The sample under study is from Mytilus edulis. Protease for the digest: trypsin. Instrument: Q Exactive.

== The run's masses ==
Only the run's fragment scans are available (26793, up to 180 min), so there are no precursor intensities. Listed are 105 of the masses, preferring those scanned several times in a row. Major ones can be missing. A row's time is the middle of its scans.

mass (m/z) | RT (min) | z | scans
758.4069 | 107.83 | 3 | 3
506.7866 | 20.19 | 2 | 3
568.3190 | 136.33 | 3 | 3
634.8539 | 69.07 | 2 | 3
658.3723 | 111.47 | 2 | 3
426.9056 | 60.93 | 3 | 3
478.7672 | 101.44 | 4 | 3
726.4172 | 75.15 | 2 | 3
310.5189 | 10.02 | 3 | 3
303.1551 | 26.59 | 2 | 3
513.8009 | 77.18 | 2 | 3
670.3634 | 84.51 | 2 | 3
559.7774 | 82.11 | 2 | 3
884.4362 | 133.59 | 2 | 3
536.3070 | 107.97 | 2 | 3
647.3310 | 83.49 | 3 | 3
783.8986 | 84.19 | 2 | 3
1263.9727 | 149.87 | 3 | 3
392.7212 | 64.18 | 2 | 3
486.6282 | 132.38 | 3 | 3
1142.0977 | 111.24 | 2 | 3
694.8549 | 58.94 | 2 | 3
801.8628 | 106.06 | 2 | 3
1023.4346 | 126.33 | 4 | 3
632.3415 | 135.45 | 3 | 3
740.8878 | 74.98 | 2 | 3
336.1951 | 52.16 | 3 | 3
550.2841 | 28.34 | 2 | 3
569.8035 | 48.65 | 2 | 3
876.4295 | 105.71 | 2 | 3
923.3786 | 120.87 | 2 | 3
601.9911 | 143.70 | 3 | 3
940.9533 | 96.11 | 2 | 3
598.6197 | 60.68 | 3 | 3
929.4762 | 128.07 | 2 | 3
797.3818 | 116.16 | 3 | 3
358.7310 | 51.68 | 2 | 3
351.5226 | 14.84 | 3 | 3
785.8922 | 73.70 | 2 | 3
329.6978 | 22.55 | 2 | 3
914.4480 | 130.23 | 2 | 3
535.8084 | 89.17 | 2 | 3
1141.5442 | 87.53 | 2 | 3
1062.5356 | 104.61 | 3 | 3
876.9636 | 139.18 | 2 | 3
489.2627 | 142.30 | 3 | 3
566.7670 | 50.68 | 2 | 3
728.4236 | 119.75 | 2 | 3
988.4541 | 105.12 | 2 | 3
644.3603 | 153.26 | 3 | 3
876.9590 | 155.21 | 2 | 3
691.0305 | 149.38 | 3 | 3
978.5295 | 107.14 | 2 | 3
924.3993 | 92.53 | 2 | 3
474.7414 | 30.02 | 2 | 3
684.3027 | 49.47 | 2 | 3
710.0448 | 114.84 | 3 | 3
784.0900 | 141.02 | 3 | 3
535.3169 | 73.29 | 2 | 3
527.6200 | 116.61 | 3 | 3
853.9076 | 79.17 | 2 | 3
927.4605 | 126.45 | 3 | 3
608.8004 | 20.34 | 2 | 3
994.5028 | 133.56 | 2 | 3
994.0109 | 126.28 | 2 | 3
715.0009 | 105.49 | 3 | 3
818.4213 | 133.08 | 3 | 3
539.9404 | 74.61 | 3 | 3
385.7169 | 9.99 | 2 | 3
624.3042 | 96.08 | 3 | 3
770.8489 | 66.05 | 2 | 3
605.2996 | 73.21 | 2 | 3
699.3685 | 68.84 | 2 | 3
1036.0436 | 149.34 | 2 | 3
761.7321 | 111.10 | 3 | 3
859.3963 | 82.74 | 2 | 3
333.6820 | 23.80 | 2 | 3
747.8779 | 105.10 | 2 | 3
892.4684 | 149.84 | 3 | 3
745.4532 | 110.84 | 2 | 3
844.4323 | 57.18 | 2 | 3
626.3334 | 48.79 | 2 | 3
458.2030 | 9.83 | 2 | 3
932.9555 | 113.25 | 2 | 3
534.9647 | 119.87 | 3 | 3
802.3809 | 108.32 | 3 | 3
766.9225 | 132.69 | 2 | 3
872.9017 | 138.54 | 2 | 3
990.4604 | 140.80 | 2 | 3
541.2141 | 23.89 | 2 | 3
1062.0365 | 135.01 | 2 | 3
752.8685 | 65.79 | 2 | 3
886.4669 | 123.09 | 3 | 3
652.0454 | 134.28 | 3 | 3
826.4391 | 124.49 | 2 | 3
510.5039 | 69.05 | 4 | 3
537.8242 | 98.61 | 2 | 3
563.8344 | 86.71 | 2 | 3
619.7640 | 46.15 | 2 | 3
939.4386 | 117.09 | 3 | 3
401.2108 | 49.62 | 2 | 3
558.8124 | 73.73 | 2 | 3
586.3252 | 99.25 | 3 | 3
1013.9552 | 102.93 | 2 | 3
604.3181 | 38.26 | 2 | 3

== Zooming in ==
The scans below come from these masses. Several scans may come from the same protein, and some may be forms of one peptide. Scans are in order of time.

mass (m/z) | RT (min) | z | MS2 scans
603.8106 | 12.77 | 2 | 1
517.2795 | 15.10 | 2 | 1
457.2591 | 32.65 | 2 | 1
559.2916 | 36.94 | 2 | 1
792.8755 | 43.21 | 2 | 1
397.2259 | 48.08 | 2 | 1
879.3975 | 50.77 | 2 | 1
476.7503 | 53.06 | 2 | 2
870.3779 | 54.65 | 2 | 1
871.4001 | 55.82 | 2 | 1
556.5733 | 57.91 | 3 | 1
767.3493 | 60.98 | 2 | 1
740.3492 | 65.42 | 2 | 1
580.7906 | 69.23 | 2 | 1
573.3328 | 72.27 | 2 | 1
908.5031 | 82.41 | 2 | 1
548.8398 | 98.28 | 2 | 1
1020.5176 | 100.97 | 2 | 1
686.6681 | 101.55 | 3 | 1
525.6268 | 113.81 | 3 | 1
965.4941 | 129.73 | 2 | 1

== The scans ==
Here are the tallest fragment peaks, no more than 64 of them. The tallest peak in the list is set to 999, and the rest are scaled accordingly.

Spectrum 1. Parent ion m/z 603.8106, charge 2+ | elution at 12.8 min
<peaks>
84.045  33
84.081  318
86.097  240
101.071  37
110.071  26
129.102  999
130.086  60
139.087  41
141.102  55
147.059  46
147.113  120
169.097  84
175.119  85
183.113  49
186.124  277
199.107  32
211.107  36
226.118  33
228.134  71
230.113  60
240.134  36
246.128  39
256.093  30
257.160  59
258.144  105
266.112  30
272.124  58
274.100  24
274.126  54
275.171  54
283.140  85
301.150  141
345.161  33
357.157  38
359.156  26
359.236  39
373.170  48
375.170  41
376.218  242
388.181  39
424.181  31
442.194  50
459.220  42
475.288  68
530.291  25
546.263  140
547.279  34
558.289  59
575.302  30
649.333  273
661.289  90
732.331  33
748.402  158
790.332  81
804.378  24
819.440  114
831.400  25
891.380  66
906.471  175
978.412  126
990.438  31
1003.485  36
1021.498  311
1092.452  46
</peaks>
Fragment assignments: 147.113 y1; 275.171 y2; 376.218 y3; 475.288 y4; 649.333 y5; 748.402 y6; 819.440 y7; 906.471 y8; 1021.498 y9; 575.302 y10 2+; 186.124 b2; 301.150 b3; 388.181 b4; 459.220 b5; 230.113 b5 2+; 558.289 b6; 732.331 b7; 831.400 b8; 129.102 y1-H2O; 130.086 y1-NH3; 257.160 y2-H2O; 258.144 y2-NH3; 1003.485 y9-H2O; 169.097 b2-NH3; 283.140 b3-H2O; 442.194 b5-NH3; 530.291 a6; 345.161 internal AVC(pam); 357.157 internal C(pam)VT-H2O; 373.170 internal DSAV; 375.170 internal C(pam)VT; 84.045 immonium Q-NH3; 84.081 immonium K-NH3; 101.071 immonium Q
Proposed sequence: GKDSAVC(pam)VTQK [probable, 90%]
Source protein: Proteasome subunit alpha type (MEDL_52986, A0A8S3UDH9)

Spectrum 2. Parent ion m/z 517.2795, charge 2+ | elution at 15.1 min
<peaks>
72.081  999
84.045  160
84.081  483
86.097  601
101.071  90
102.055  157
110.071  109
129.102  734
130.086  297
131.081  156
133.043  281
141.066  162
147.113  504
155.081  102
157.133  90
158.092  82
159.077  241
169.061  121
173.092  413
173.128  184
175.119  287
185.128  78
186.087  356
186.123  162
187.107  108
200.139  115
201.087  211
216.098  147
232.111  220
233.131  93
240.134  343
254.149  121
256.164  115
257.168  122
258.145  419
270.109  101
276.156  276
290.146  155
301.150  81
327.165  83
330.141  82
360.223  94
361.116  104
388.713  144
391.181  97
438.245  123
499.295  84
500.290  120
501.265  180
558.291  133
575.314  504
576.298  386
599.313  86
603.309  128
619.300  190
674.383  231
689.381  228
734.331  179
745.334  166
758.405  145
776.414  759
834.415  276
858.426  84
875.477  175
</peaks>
Fragment assignments: 147.113 y1; 276.156 y2; 391.181 y3; 576.298 y5; 689.381 y6; 776.414 y7; 388.713 y7 2+; 875.477 y8; 438.245 y8 2+; 159.077 b2; 258.145 b3; 758.405 b8; 129.102 y1-H2O; 130.086 y1-NH3; 501.265 y4-H2O; 558.291 y5-H2O; 141.066 b2-H2O; 240.134 b3-H2O; 327.165 b4-H2O; 131.081 a2; 186.123 internal GK; 187.107 internal VS; 301.150 internal GKD; 72.081 immonium V; 84.045 immonium E-H2O; 84.081 immonium K-NH3; 86.097 immonium L/I; 102.055 immonium E
Proposed sequence: GTVSLGKDEK [confident, 99%]
Source protein: Methyltransferase FkbM domain-containing protein (MEDL_46342, A0A8S3TIX9)

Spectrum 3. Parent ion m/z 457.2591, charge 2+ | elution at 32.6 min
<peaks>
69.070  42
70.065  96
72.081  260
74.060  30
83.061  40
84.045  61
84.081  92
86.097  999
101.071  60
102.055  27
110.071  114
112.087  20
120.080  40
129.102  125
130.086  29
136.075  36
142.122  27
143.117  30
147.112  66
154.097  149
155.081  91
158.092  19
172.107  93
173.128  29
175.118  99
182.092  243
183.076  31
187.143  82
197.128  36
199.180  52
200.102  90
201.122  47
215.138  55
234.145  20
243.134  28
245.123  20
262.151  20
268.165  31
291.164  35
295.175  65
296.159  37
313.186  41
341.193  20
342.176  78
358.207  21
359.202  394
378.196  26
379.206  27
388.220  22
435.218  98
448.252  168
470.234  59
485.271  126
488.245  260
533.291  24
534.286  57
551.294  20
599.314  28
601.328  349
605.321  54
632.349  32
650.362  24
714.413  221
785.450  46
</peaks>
Fragment assignments: 175.118 y1; 262.151 y2; 359.202 y3; 488.245 y4; 601.328 y5; 714.413 y6; 785.450 y7; 200.102 b2; 313.186 b3; 158.092 y1-NH3; 245.123 y2-NH3; 341.193 y3-H2O; 342.176 y3-NH3; 470.234 y4-H2O; 182.092 b2-H2O; 183.076 b2-NH3; 295.175 b3-H2O; 296.159 b3-NH3; 101.071 a1; 172.107 a2; 448.252 prec-H2O 2+; 215.138 internal IE-CO; 243.134 internal IE; 70.065 immonium P; 84.045 immonium E-H2O; 86.097 immonium L/I; 102.055 immonium E; 112.087 immonium R-NH3
Proposed sequence: QAIIEPSR [confident, 99%]
Source protein: Mitochondrial import inner membrane translocase subunit TIM50 (MEDL_65062, A0A8S3V7C5)

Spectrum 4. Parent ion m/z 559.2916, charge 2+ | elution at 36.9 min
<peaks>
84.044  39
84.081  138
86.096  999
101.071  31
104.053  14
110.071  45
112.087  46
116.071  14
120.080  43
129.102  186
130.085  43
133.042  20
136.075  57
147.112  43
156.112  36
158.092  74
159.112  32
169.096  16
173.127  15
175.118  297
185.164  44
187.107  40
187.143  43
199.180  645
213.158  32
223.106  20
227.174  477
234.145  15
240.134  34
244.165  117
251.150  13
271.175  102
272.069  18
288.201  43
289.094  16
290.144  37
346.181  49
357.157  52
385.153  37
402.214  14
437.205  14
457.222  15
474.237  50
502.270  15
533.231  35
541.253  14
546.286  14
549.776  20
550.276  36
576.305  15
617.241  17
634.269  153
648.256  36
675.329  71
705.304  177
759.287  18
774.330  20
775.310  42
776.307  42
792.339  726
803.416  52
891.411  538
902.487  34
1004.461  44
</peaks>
Fragment assignments: no assignments
Proposed sequence: none found

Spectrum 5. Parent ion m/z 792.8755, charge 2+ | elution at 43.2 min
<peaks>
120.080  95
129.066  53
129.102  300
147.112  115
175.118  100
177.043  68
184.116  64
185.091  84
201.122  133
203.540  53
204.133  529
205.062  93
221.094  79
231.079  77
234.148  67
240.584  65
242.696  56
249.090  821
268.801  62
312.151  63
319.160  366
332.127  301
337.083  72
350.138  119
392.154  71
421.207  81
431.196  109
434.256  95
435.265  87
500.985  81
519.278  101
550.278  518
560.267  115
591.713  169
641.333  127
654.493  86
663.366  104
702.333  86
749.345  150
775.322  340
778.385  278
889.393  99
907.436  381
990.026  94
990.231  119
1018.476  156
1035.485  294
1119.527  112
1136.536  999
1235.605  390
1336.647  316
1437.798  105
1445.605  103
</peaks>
Fragment assignments: 147.112 y1; 550.278 y5; 663.366 y6; 778.385 y7; 907.436 y8; 1235.605 y11; 1336.647 y12; 249.090 b2; 350.138 b3; 129.102 y1-H2O; 1018.476 y9-NH3; 1119.527 y10-NH3; 560.267 y10-NH3 2+; 185.091 b2-CH4SO; 231.079 b2-H2O; 332.127 b3-H2O; 431.196 b4-H2O; 221.094 a2; 201.122 internal TV
Proposed sequence: M(ox)TTVTQEDITSNTK [confident, 99%]
Source protein: Kinesin light chain (MEDL_11661, A0A8S3QPN7)

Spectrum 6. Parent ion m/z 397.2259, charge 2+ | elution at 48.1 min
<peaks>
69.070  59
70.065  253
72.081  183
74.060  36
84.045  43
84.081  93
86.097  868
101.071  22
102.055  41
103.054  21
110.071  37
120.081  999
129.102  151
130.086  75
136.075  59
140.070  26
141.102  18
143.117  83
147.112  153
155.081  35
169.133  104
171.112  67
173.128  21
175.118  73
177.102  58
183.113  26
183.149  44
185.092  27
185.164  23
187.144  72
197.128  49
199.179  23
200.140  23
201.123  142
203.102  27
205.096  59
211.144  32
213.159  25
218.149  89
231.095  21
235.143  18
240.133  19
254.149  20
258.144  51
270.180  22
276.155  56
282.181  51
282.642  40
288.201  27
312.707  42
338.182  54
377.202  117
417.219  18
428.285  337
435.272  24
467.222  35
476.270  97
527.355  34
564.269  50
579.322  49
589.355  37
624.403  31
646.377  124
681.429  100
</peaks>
Fragment assignments: 147.112 y1; 276.155 y2; 377.202 y3; 476.270 y4; 589.355 y5; 646.377 y6; 205.096 b2; 129.102 y1-H2O; 130.086 y1-NH3; 258.144 y2-H2O; 177.102 a2; 143.117 internal GI-CO; 171.112 internal GI; 173.128 internal VT-CO; 183.113 internal VT-H2O; 185.164 internal IV-CO; 201.123 internal VT; 203.102 internal TE-CO; 213.159 internal IV; 231.095 internal TE; 270.180 internal GIV; 72.081 immonium V; 74.060 immonium T; 84.045 immonium E-H2O; 84.081 immonium K-NH3; 86.097 immonium L/I; 102.055 immonium E; 120.081 immonium F
Proposed sequence: FGIVTEK [confident, 99%]
Source protein: Phosphoinositide phospholipase C (MEDL_26994, A0A8S3RXM7)

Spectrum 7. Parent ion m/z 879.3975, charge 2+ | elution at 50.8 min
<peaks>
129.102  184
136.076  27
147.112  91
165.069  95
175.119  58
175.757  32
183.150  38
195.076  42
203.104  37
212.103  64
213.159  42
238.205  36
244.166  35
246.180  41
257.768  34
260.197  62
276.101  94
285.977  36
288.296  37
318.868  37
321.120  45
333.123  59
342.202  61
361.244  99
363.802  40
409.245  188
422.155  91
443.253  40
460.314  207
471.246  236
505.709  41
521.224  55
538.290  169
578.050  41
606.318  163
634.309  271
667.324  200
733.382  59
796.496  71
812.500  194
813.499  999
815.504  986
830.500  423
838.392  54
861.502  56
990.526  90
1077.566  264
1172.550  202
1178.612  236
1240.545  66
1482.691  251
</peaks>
Fragment assignments: 147.112 y1; 260.197 y2; 361.244 y3; 460.314 y4; 830.500 y8; 990.526 y9; 1077.566 y10; 1178.612 y11; 1482.691 y14; 276.101 b2; 333.123 b3; 129.102 y1-H2O; 812.500 y8-H2O; 212.103 b2-CH4SO
Proposed sequence: M(ox)QGSC(cam)TSC(cam)PSSVVTLK [confident, 99%]
Source protein: NFU1 iron-sulfur cluster scaffold homolog, mitochondrial (MEDL_25145, A0A8S3RXF6)

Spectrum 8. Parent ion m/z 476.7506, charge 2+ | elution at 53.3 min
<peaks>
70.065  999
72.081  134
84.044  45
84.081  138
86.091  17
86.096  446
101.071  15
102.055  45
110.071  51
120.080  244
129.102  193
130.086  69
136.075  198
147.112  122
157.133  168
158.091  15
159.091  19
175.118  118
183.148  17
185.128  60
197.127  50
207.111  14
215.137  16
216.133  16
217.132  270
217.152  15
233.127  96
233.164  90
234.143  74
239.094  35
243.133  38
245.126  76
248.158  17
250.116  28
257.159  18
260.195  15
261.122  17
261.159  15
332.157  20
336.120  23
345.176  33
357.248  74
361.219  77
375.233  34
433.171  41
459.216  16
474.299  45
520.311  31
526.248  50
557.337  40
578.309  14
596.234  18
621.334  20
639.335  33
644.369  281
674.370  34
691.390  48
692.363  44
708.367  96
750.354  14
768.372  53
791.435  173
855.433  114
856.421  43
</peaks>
Fragment assignments: 147.112 y1; 234.143 y2; 526.248 y4; 639.335 y5; 768.372 y6; 185.128 b2; 129.102 y1-H2O; 130.086 y1-NH3; 216.133 y2-H2O; 345.176 y3-H2O; 157.133 a2; 84.044 immonium E-H2O; 84.081 immonium K-NH3; 86.096 immonium L/I; 102.055 immonium E; 136.075 immonium Y
Proposed sequence: ALEIYESK [confident, 99%]
Source protein: Kinesin light chain (MEDL_11661, A0A8S3QPN7)

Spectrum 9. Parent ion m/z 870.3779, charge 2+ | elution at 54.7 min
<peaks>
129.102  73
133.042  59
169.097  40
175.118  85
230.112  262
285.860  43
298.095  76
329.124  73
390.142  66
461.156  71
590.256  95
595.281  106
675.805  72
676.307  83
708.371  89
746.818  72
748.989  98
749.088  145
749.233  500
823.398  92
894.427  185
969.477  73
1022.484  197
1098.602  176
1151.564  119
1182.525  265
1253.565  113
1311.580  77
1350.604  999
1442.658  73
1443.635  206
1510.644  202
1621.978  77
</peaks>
Fragment assignments: 175.118 y1; 595.281 y5; 708.371 y6; 823.398 y7; 894.427 y8; 1022.484 y9; 1182.525 y10; 1253.565 y11; 1350.604 y12; 675.805 y12 2+; 1510.644 y13; 230.112 b2; 390.142 b3; 746.818 y13-H2O 2+; 169.097 internal PA; 329.124 internal C(cam)PA; 133.042 immonium C(cam); 676.307 y12 2+ isotope
Proposed sequence: TQC(cam)PAC(cam)QADIMTSTR [confident, 99%]
Source protein: SLC46A3 (MEDL_4476, A0A8S3Q3L6)

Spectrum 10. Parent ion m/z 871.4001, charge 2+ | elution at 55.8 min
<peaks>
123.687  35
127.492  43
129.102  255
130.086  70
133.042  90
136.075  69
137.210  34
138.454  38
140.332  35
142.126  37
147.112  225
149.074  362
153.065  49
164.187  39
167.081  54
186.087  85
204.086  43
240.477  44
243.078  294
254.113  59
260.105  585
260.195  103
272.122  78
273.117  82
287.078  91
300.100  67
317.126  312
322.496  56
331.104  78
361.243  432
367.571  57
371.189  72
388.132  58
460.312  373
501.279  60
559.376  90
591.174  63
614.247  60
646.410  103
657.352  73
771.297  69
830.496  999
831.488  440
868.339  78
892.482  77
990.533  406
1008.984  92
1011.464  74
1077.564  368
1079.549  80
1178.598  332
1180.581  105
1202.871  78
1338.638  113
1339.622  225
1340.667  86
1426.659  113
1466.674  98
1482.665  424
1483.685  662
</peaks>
Relative to scan 7, this peptide measures about 15.99 Da lighter. Recurring here: scan 7's y1, y2, y3, y4, y8, y9, y10 and y11. Moved by the same mass: that scan's b2 to 260.105, b3 to 317.126.
Fragment assignments: 147.112 y1; 260.195 y2; 361.243 y3; 460.312 y4; 559.376 y5; 646.410 y6; 830.496 y8; 990.533 y9; 1077.564 y10; 1178.598 y11; 1338.638 y12; 260.105 b2; 317.126 b3; 129.102 y1-H2O; 130.086 y1-NH3; 243.078 b2-NH3; 300.100 b3-NH3; 186.087 internal QG; 254.113 internal PSS-H2O; 272.122 internal PSS; 273.117 internal QGS; 371.189 internal PSSV; 133.042 immonium C(cam)
Proposed sequence: MQGSC(cam)TSC(cam)PSSVVTLK [confident, 99%]
Source protein: NFU1 iron-sulfur cluster scaffold homolog, mitochondrial (MEDL_25145, A0A8S3RXF6)

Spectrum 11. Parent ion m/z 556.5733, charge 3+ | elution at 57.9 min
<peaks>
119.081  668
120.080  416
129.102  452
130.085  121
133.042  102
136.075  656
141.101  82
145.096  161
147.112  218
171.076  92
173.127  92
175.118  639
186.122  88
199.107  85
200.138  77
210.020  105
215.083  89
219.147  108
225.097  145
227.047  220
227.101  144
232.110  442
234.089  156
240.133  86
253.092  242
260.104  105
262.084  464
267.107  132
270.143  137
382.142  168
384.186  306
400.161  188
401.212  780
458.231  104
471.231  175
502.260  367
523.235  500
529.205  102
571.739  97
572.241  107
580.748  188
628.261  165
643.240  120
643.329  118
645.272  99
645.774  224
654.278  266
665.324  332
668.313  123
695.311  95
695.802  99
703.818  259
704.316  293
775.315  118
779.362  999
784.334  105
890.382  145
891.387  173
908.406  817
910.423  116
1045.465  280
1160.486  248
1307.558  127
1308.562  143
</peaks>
Fragment assignments: 175.118 y1; 401.212 y3; 502.260 y4; 665.324 y5; 779.362 y6; 908.406 y7; 1045.465 y8; 523.235 y8 2+; 1160.486 y9; 580.748 y9 2+; 1307.558 y10; 654.278 y10 2+; 703.818 y11 2+; 262.084 b2; 384.186 y3-NH3; 891.387 y7-NH3; 571.739 y9-H2O 2+; 572.241 y9-NH3 2+; 645.272 y10-H2O 2+; 645.774 y10-NH3 2+; 695.311 y11-NH3 2+; 775.315 y12-NH3 2+; 234.089 a2; 199.107 internal TP; 225.097 internal DH-CO; 227.101 internal PE; 232.110 internal C(cam)V-CO; 253.092 internal DH; 260.104 internal C(cam)V; 267.107 internal HE; 400.161 internal FDH; 529.205 internal FDHE; 120.080 immonium F; 133.042 immonium C(cam); 136.075 immonium Y; 704.316 y11 2+ isotope; 1308.562 y10 isotope
Proposed sequence: TC(cam)VFDHENYTPER [confident, 99%]
Source protein: Large ribosomal subunit protein bL9m (MEDL_27587, A0A8S3RXI4)

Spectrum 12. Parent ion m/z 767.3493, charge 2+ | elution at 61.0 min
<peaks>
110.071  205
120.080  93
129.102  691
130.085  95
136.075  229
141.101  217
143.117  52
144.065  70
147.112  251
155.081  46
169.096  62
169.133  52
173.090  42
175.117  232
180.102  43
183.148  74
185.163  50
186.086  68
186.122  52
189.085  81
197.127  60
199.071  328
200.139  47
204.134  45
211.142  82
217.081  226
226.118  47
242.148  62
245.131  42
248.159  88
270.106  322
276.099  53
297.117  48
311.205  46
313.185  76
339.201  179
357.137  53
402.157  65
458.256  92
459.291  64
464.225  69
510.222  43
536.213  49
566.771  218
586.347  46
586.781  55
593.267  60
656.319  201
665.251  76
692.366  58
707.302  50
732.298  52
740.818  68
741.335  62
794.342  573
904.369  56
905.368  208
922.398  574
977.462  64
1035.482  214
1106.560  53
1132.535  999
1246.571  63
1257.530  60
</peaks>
Fragment assignments: 175.117 y1; 464.225 y4; 593.267 y5; 707.302 y6; 794.342 y7; 922.398 y8; 1035.482 y9; 1132.535 y10; 566.771 y10 2+; 1246.571 y11; 217.081 b2; 402.157 b4; 905.368 y8-NH3; 199.071 b2-H2O; 270.106 b3-H2O; 189.085 a2; 155.081 internal TA-H2O; 173.090 internal TA; 183.148 internal PL-CO; 186.086 internal AN; 211.142 internal PL; 242.148 internal LQ; 339.201 internal PLQ
Proposed sequence: DTANPLQSNESMAR [confident, 99%]
Source protein: SH3 domain-containing protein (MEDL_40552, A0A8S3T9U4)

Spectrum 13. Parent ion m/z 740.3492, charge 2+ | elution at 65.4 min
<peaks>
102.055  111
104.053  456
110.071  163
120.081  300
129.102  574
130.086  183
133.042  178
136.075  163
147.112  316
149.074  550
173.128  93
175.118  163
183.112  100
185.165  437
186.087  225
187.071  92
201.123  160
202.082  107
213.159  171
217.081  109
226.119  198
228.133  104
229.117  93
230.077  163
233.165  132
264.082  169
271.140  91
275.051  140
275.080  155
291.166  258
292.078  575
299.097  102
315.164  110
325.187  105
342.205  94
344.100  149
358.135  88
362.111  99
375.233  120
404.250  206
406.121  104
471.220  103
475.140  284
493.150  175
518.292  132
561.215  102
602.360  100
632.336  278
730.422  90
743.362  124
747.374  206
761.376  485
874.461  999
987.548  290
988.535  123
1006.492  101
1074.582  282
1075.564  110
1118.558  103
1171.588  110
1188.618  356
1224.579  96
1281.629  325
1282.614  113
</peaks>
Fragment assignments: 147.112 y1; 291.166 y3; 404.250 y4; 518.292 y5; 632.336 y6; 761.376 y7; 874.461 y8; 987.548 y9; 1074.582 y10; 1188.618 y11; 292.078 b2; 406.121 b3; 493.150 b4; 129.102 y1-H2O; 130.086 y1-NH3; 743.362 y7-H2O; 1171.588 y11-NH3; 475.140 b4-H2O; 264.082 a2; 173.128 internal SI-CO; 183.112 internal SI-H2O; 201.123 internal SI; 202.082 internal NS; 228.133 internal NL; 275.080 internal C(cam)N; 315.164 internal NSI; 344.100 internal C(cam)NS-H2O; 358.135 internal ENN; 362.111 internal C(cam)NS; 471.220 internal IENN; 102.055 immonium E; 104.053 immonium M; 133.042 immonium C(cam)
Proposed sequence: MC(cam)NSIIENNLGSK [confident, 99%]
Source protein: Methyltransferase FkbM domain-containing protein (MEDL_46342, A0A8S3TIX9)

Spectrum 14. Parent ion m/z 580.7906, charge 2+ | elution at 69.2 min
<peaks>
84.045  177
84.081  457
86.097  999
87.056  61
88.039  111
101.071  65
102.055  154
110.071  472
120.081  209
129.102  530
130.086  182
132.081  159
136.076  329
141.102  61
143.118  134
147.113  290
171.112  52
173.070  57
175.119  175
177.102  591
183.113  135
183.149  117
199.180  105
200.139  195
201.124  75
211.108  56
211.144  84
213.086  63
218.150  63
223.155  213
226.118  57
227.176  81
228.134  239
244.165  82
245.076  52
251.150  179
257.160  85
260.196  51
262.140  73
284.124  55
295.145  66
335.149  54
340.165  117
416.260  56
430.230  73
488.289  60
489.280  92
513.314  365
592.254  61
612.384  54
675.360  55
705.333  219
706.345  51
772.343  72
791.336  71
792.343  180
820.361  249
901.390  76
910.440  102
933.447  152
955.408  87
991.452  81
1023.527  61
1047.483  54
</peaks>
Fragment assignments: 175.119 y1; 335.149 y2; 592.254 y4; 705.333 y5; 820.361 y6; 933.447 y7; 1047.483 y8; 228.134 b2; 211.108 b2-NH3; 200.139 a2; 84.045 immonium E-H2O; 86.097 immonium L/I; 87.056 immonium N; 88.039 immonium D; 101.071 immonium Q; 102.055 immonium E
Proposed sequence: LNIDLQEC(cam)R [probable, 90%]; or HLEFMNEIK [unlikely, 5%]
The fragments do not clearly separate these candidates.

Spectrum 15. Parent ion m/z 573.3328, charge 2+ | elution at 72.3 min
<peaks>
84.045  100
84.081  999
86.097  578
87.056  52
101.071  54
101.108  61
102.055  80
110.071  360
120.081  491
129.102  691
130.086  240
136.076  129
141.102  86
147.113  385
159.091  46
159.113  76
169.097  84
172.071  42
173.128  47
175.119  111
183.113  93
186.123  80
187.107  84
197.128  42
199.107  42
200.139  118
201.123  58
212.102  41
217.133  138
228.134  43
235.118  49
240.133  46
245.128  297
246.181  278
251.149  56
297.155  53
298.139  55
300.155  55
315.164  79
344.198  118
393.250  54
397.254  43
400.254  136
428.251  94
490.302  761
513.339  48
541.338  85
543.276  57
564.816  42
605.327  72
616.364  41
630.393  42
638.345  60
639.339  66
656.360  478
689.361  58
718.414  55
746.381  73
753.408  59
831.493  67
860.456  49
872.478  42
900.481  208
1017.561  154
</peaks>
Fragment assignments: 147.113 y1; 246.181 y2; 393.250 y3; 490.302 y4; 605.327 y5; 718.414 y6; 831.493 y7; 1017.561 y9; 186.123 b2; 315.164 b3; 428.251 b4; 541.338 b5; 656.360 b6; 753.408 b7; 900.481 b8; 129.102 y1-H2O; 130.086 y1-NH3; 169.097 b2-NH3; 297.155 b3-H2O; 298.139 b3-NH3; 638.345 b6-H2O; 639.339 b6-NH3; 101.108 a1; 400.254 a4; 513.339 a5; 564.816 prec-NH3 2+; 217.133 internal PF-CO; 245.128 internal PF; 300.155 internal GEI; 344.198 internal PFV; 84.045 immonium E-H2O; 84.081 immonium K-NH3; 86.097 immonium L/I; 102.055 immonium E; 120.081 immonium F
Proposed sequence: KGEIIDPFVK [confident, 99%]
Source protein: Phosphoinositide phospholipase C (MEDL_26994, A0A8S3RXM7)

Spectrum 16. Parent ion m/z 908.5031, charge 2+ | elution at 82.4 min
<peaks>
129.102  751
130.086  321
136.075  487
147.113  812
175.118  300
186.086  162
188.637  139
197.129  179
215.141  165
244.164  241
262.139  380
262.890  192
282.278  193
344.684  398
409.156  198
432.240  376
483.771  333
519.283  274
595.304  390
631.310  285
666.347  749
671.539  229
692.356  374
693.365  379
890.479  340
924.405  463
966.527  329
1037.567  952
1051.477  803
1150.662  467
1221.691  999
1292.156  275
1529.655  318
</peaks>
Fragment assignments: no assignments
Proposed sequence: no reliable match

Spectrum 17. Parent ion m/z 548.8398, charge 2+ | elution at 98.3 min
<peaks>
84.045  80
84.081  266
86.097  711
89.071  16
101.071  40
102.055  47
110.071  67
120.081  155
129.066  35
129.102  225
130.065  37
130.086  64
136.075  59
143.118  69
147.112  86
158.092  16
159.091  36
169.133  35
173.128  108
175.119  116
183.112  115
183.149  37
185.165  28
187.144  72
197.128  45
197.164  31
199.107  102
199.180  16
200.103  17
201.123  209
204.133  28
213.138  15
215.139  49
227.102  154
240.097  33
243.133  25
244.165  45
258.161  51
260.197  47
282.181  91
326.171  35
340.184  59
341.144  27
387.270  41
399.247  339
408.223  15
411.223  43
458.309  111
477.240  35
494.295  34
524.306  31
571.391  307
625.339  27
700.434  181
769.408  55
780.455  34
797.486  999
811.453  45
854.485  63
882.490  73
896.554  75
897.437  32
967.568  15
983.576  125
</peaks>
Fragment assignments: 175.119 y1; 387.270 y3; 458.309 y4; 571.391 y5; 700.434 y6; 797.486 y7; 399.247 y7 2+; 896.554 y8; 201.123 b2; 158.092 y1-NH3; 780.455 y7-NH3; 183.112 b2-H2O; 282.181 b3-H2O; 173.128 a2; 169.133 internal VP-CO; 197.128 internal VP; 199.107 internal PE-CO; 215.139 internal EL-CO; 227.102 internal PE; 243.133 internal EL; 326.171 internal VPE; 340.184 internal PEL; 411.223 internal PELA; 524.306 internal PELAL; 84.045 immonium E-H2O; 86.097 immonium L/I; 102.055 immonium E
Proposed sequence: ISVPELALVR [confident, 99%]
Source protein: Phosphoinositide phospholipase C (MEDL_26994, A0A8S3RXM7)

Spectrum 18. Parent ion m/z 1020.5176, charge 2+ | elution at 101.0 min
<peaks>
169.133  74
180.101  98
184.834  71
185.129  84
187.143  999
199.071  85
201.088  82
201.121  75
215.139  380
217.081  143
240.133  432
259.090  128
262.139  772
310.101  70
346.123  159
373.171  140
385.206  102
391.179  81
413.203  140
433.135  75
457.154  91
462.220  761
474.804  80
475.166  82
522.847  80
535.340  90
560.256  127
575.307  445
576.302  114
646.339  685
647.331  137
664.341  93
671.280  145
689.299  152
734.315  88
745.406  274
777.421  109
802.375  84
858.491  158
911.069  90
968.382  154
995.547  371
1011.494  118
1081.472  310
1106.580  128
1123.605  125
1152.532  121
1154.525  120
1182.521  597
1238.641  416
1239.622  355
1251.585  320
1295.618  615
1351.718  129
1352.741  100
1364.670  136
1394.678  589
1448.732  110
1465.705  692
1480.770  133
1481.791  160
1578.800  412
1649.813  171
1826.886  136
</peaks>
Fragment assignments: 262.139 y2; 391.179 y3; 462.220 y4; 575.307 y5; 646.339 y6; 745.406 y7; 858.491 y8; 995.547 y9; 1123.605 y10; 1238.641 y11; 1351.718 y12; 1480.770 y13; 215.139 b2; 560.256 b5; 689.299 b6; 802.375 b7; 1182.521 b10; 1295.618 b11; 1394.678 b12; 1465.705 b13; 1578.800 b14; 1649.813 b15; 373.171 y3-H2O; 1106.580 y10-NH3; 413.203 b4-H2O; 671.280 b6-H2O; 187.143 a2; 1154.525 a10; 1011.494 prec-H2O 2+; 185.129 internal AI; 199.071 internal SE-H2O; 201.088 internal AE; 201.121 internal LS; 217.081 internal SE; 259.090 internal EE; 346.123 internal SEE; 385.206 internal AIAE; 475.166 internal SEEE
Proposed sequence: TLSEEEIDQHLVAIAEKD [probable, 90%]
Source protein: Proteasome subunit alpha type (MEDL_52986, A0A8S3UDH9)

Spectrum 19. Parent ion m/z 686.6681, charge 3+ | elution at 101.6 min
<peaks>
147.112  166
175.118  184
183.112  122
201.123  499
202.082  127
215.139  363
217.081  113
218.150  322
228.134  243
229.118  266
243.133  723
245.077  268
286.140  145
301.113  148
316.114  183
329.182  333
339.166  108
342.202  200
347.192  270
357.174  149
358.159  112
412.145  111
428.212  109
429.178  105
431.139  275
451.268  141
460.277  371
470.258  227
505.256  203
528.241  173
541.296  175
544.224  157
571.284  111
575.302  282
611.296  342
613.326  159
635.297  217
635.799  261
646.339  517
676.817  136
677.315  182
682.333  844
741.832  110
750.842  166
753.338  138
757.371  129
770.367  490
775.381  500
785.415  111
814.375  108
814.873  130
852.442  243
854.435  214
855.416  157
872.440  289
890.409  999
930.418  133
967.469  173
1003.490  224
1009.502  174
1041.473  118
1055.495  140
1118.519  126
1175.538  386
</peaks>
Fragment assignments: 147.112 y1; 218.150 y2; 347.192 y3; 460.277 y4; 575.302 y5; 646.339 y6; 775.381 y7; 890.409 y8; 1003.490 y9; 1118.519 y10; 1175.538 y11; 243.133 b2; 342.202 b3; 470.258 b4; 541.296 b5; 770.367 b7; 1055.495 b10; 201.123 y2-NH3; 329.182 y3-H2O; 757.371 y7-H2O; 750.842 y14-NH3 2+; 753.338 b7-NH3; 215.139 a2; 217.081 internal DE-CO; 228.134 internal VQ; 229.118 internal EV; 245.077 internal DE; 286.140 internal DLG; 301.113 internal AND; 316.114 internal DEA; 339.166 internal EVQ-H2O; 357.174 internal EVQ; 358.159 internal LDE; 428.212 internal EVQA; 431.139 internal DEAD
Proposed sequence: IEVQANDLGDLDEADIEAK [confident, 99%]
Source protein: DSTN (MEDL_23198, A0A8S3RR89)

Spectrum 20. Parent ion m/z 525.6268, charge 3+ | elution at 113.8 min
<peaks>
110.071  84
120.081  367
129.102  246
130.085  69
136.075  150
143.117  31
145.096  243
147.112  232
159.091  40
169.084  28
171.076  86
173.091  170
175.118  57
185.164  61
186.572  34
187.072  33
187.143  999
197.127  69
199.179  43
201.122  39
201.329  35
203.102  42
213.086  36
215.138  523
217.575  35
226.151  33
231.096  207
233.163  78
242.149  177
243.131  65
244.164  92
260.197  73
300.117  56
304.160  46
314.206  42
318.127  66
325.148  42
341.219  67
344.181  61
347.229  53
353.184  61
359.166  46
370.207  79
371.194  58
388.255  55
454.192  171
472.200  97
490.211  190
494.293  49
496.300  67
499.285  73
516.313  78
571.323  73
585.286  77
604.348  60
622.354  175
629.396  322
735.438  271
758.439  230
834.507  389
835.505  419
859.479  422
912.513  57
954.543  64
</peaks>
Fragment assignments: 147.112 y1; 260.197 y2; 388.255 y3; 516.313 y4; 629.396 y5; 758.439 y6; 859.479 y7; 173.091 b2; 490.211 b5; 129.102 y1-H2O; 130.085 y1-NH3; 499.285 y4-NH3; 472.200 b5-H2O; 585.286 b6-H2O; 145.096 a2; 300.117 internal STE-H2O; 318.127 internal STE; 344.181 internal TEI; 353.184 internal ELQ-H2O; 370.207 internal LQQ; 371.194 internal ELQ
Proposed sequence: TASTEILTELQQLK [confident, 99%]
Source protein: RUN and FYVE domain-containing protein 2,RUN and FYVE domain-containing protein 1 (MEDL_5205, A0A8S3Q1G6)
Likely also present: TLVIQFTVK/2 at m/z 524.82, with 215.138 b2; 314.206 b3; 347.229 y3; 494.293 y4; 622.354 y5; 735.438 y6; 834.507 y7

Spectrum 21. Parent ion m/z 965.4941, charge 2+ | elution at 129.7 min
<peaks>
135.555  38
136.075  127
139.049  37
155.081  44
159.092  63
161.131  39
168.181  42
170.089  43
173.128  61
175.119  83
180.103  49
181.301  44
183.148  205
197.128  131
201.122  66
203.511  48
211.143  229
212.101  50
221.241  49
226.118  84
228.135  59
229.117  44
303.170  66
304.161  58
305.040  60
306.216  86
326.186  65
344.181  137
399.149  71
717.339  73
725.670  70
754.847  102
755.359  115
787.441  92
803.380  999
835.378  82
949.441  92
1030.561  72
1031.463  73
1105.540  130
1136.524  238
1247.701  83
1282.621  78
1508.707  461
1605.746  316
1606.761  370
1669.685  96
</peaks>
Fragment assignments: no assignments
Proposed sequence: no peptide assigned

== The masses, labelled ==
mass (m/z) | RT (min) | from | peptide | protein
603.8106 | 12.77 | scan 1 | GKDSAVC(pam)VTQK | Proteasome subunit alpha type (A0A8S3UDH9)
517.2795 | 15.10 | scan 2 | GTVSLGKDEK | Methyltransferase FkbM domain-containing protein (A0A8S3TIX9)
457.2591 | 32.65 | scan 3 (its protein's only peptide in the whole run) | QAIIEPSR | Mitochondrial import inner membrane translocase subunit TIM50 (A0A8S3V7C5) (rests on one peptide)
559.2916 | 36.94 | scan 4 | unlabelled | -
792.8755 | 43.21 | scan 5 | M(ox)TTVTQEDITSNTK | Kinesin light chain (A0A8S3QPN7)
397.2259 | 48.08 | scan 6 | FGIVTEK | Phosphoinositide phospholipase C (A0A8S3RXM7)
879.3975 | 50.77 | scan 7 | M(ox)QGSC(cam)TSC(cam)PSSVVTLK | NFU1 iron-sulfur cluster scaffold homolog, mitochondrial (A0A8S3RXF6)
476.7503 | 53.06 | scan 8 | ALEIYESK | Kinesin light chain (A0A8S3QPN7)
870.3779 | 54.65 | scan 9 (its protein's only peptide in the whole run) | TQC(cam)PAC(cam)QADIMTSTR | SLC46A3 (A0A8S3Q3L6) (rests on one peptide)
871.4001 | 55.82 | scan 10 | MQGSC(cam)TSC(cam)PSSVVTLK | NFU1 iron-sulfur cluster scaffold homolog, mitochondrial (A0A8S3RXF6)
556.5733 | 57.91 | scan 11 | TC(cam)VFDHENYTPER | Large ribosomal subunit protein bL9m (A0A8S3RXI4)
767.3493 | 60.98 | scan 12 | DTANPLQSNESMAR | SH3 domain-containing protein (A0A8S3T9U4)
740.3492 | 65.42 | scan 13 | MC(cam)NSIIENNLGSK | Methyltransferase FkbM domain-containing protein (A0A8S3TIX9)
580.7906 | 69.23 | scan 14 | LNIDLQEC(cam)R | -
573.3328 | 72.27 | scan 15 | KGEIIDPFVK | Phosphoinositide phospholipase C (A0A8S3RXM7)
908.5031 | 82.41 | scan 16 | unlabelled | -
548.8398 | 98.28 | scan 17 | ISVPELALVR | Phosphoinositide phospholipase C (A0A8S3RXM7)
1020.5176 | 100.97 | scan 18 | TLSEEEIDQHLVAIAEKD | Proteasome subunit alpha type (A0A8S3UDH9)
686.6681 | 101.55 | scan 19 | IEVQANDLGDLDEADIEAK | DSTN (A0A8S3RR89)
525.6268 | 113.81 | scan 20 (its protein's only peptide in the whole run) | TASTEILTELQQLK | RUN and FYVE domain-containing protein 2,RUN and FYVE domain-containing protein 1 (A0A8S3Q1G6) (rests on one peptide)
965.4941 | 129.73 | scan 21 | unlabelled | -

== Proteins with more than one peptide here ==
- Scans 1 and 18: 2 peptides of Proteasome subunit alpha type (MEDL_52986, A0A8S3UDH9). These scans cover residues 44-54 and 229-246 of its 246 residues.
- Scans 2 and 13: 2 peptides of Methyltransferase FkbM domain-containing protein (MEDL_46342, A0A8S3TIX9). These scans cover residues 1506-1518 and 1531-1540 of its 1669 residues.
- Scans 5 and 8: 2 peptides of Kinesin light chain (MEDL_11661, A0A8S3QPN7). These scans cover residues 25-38 and 414-421 of its 707 residues.
- Scans 6, 15 and 17: 3 peptides of Phosphoinositide phospholipase C (MEDL_26994, A0A8S3RXM7). These scans cover residues 459-465, 492-501 and 536-545 of its 601 residues.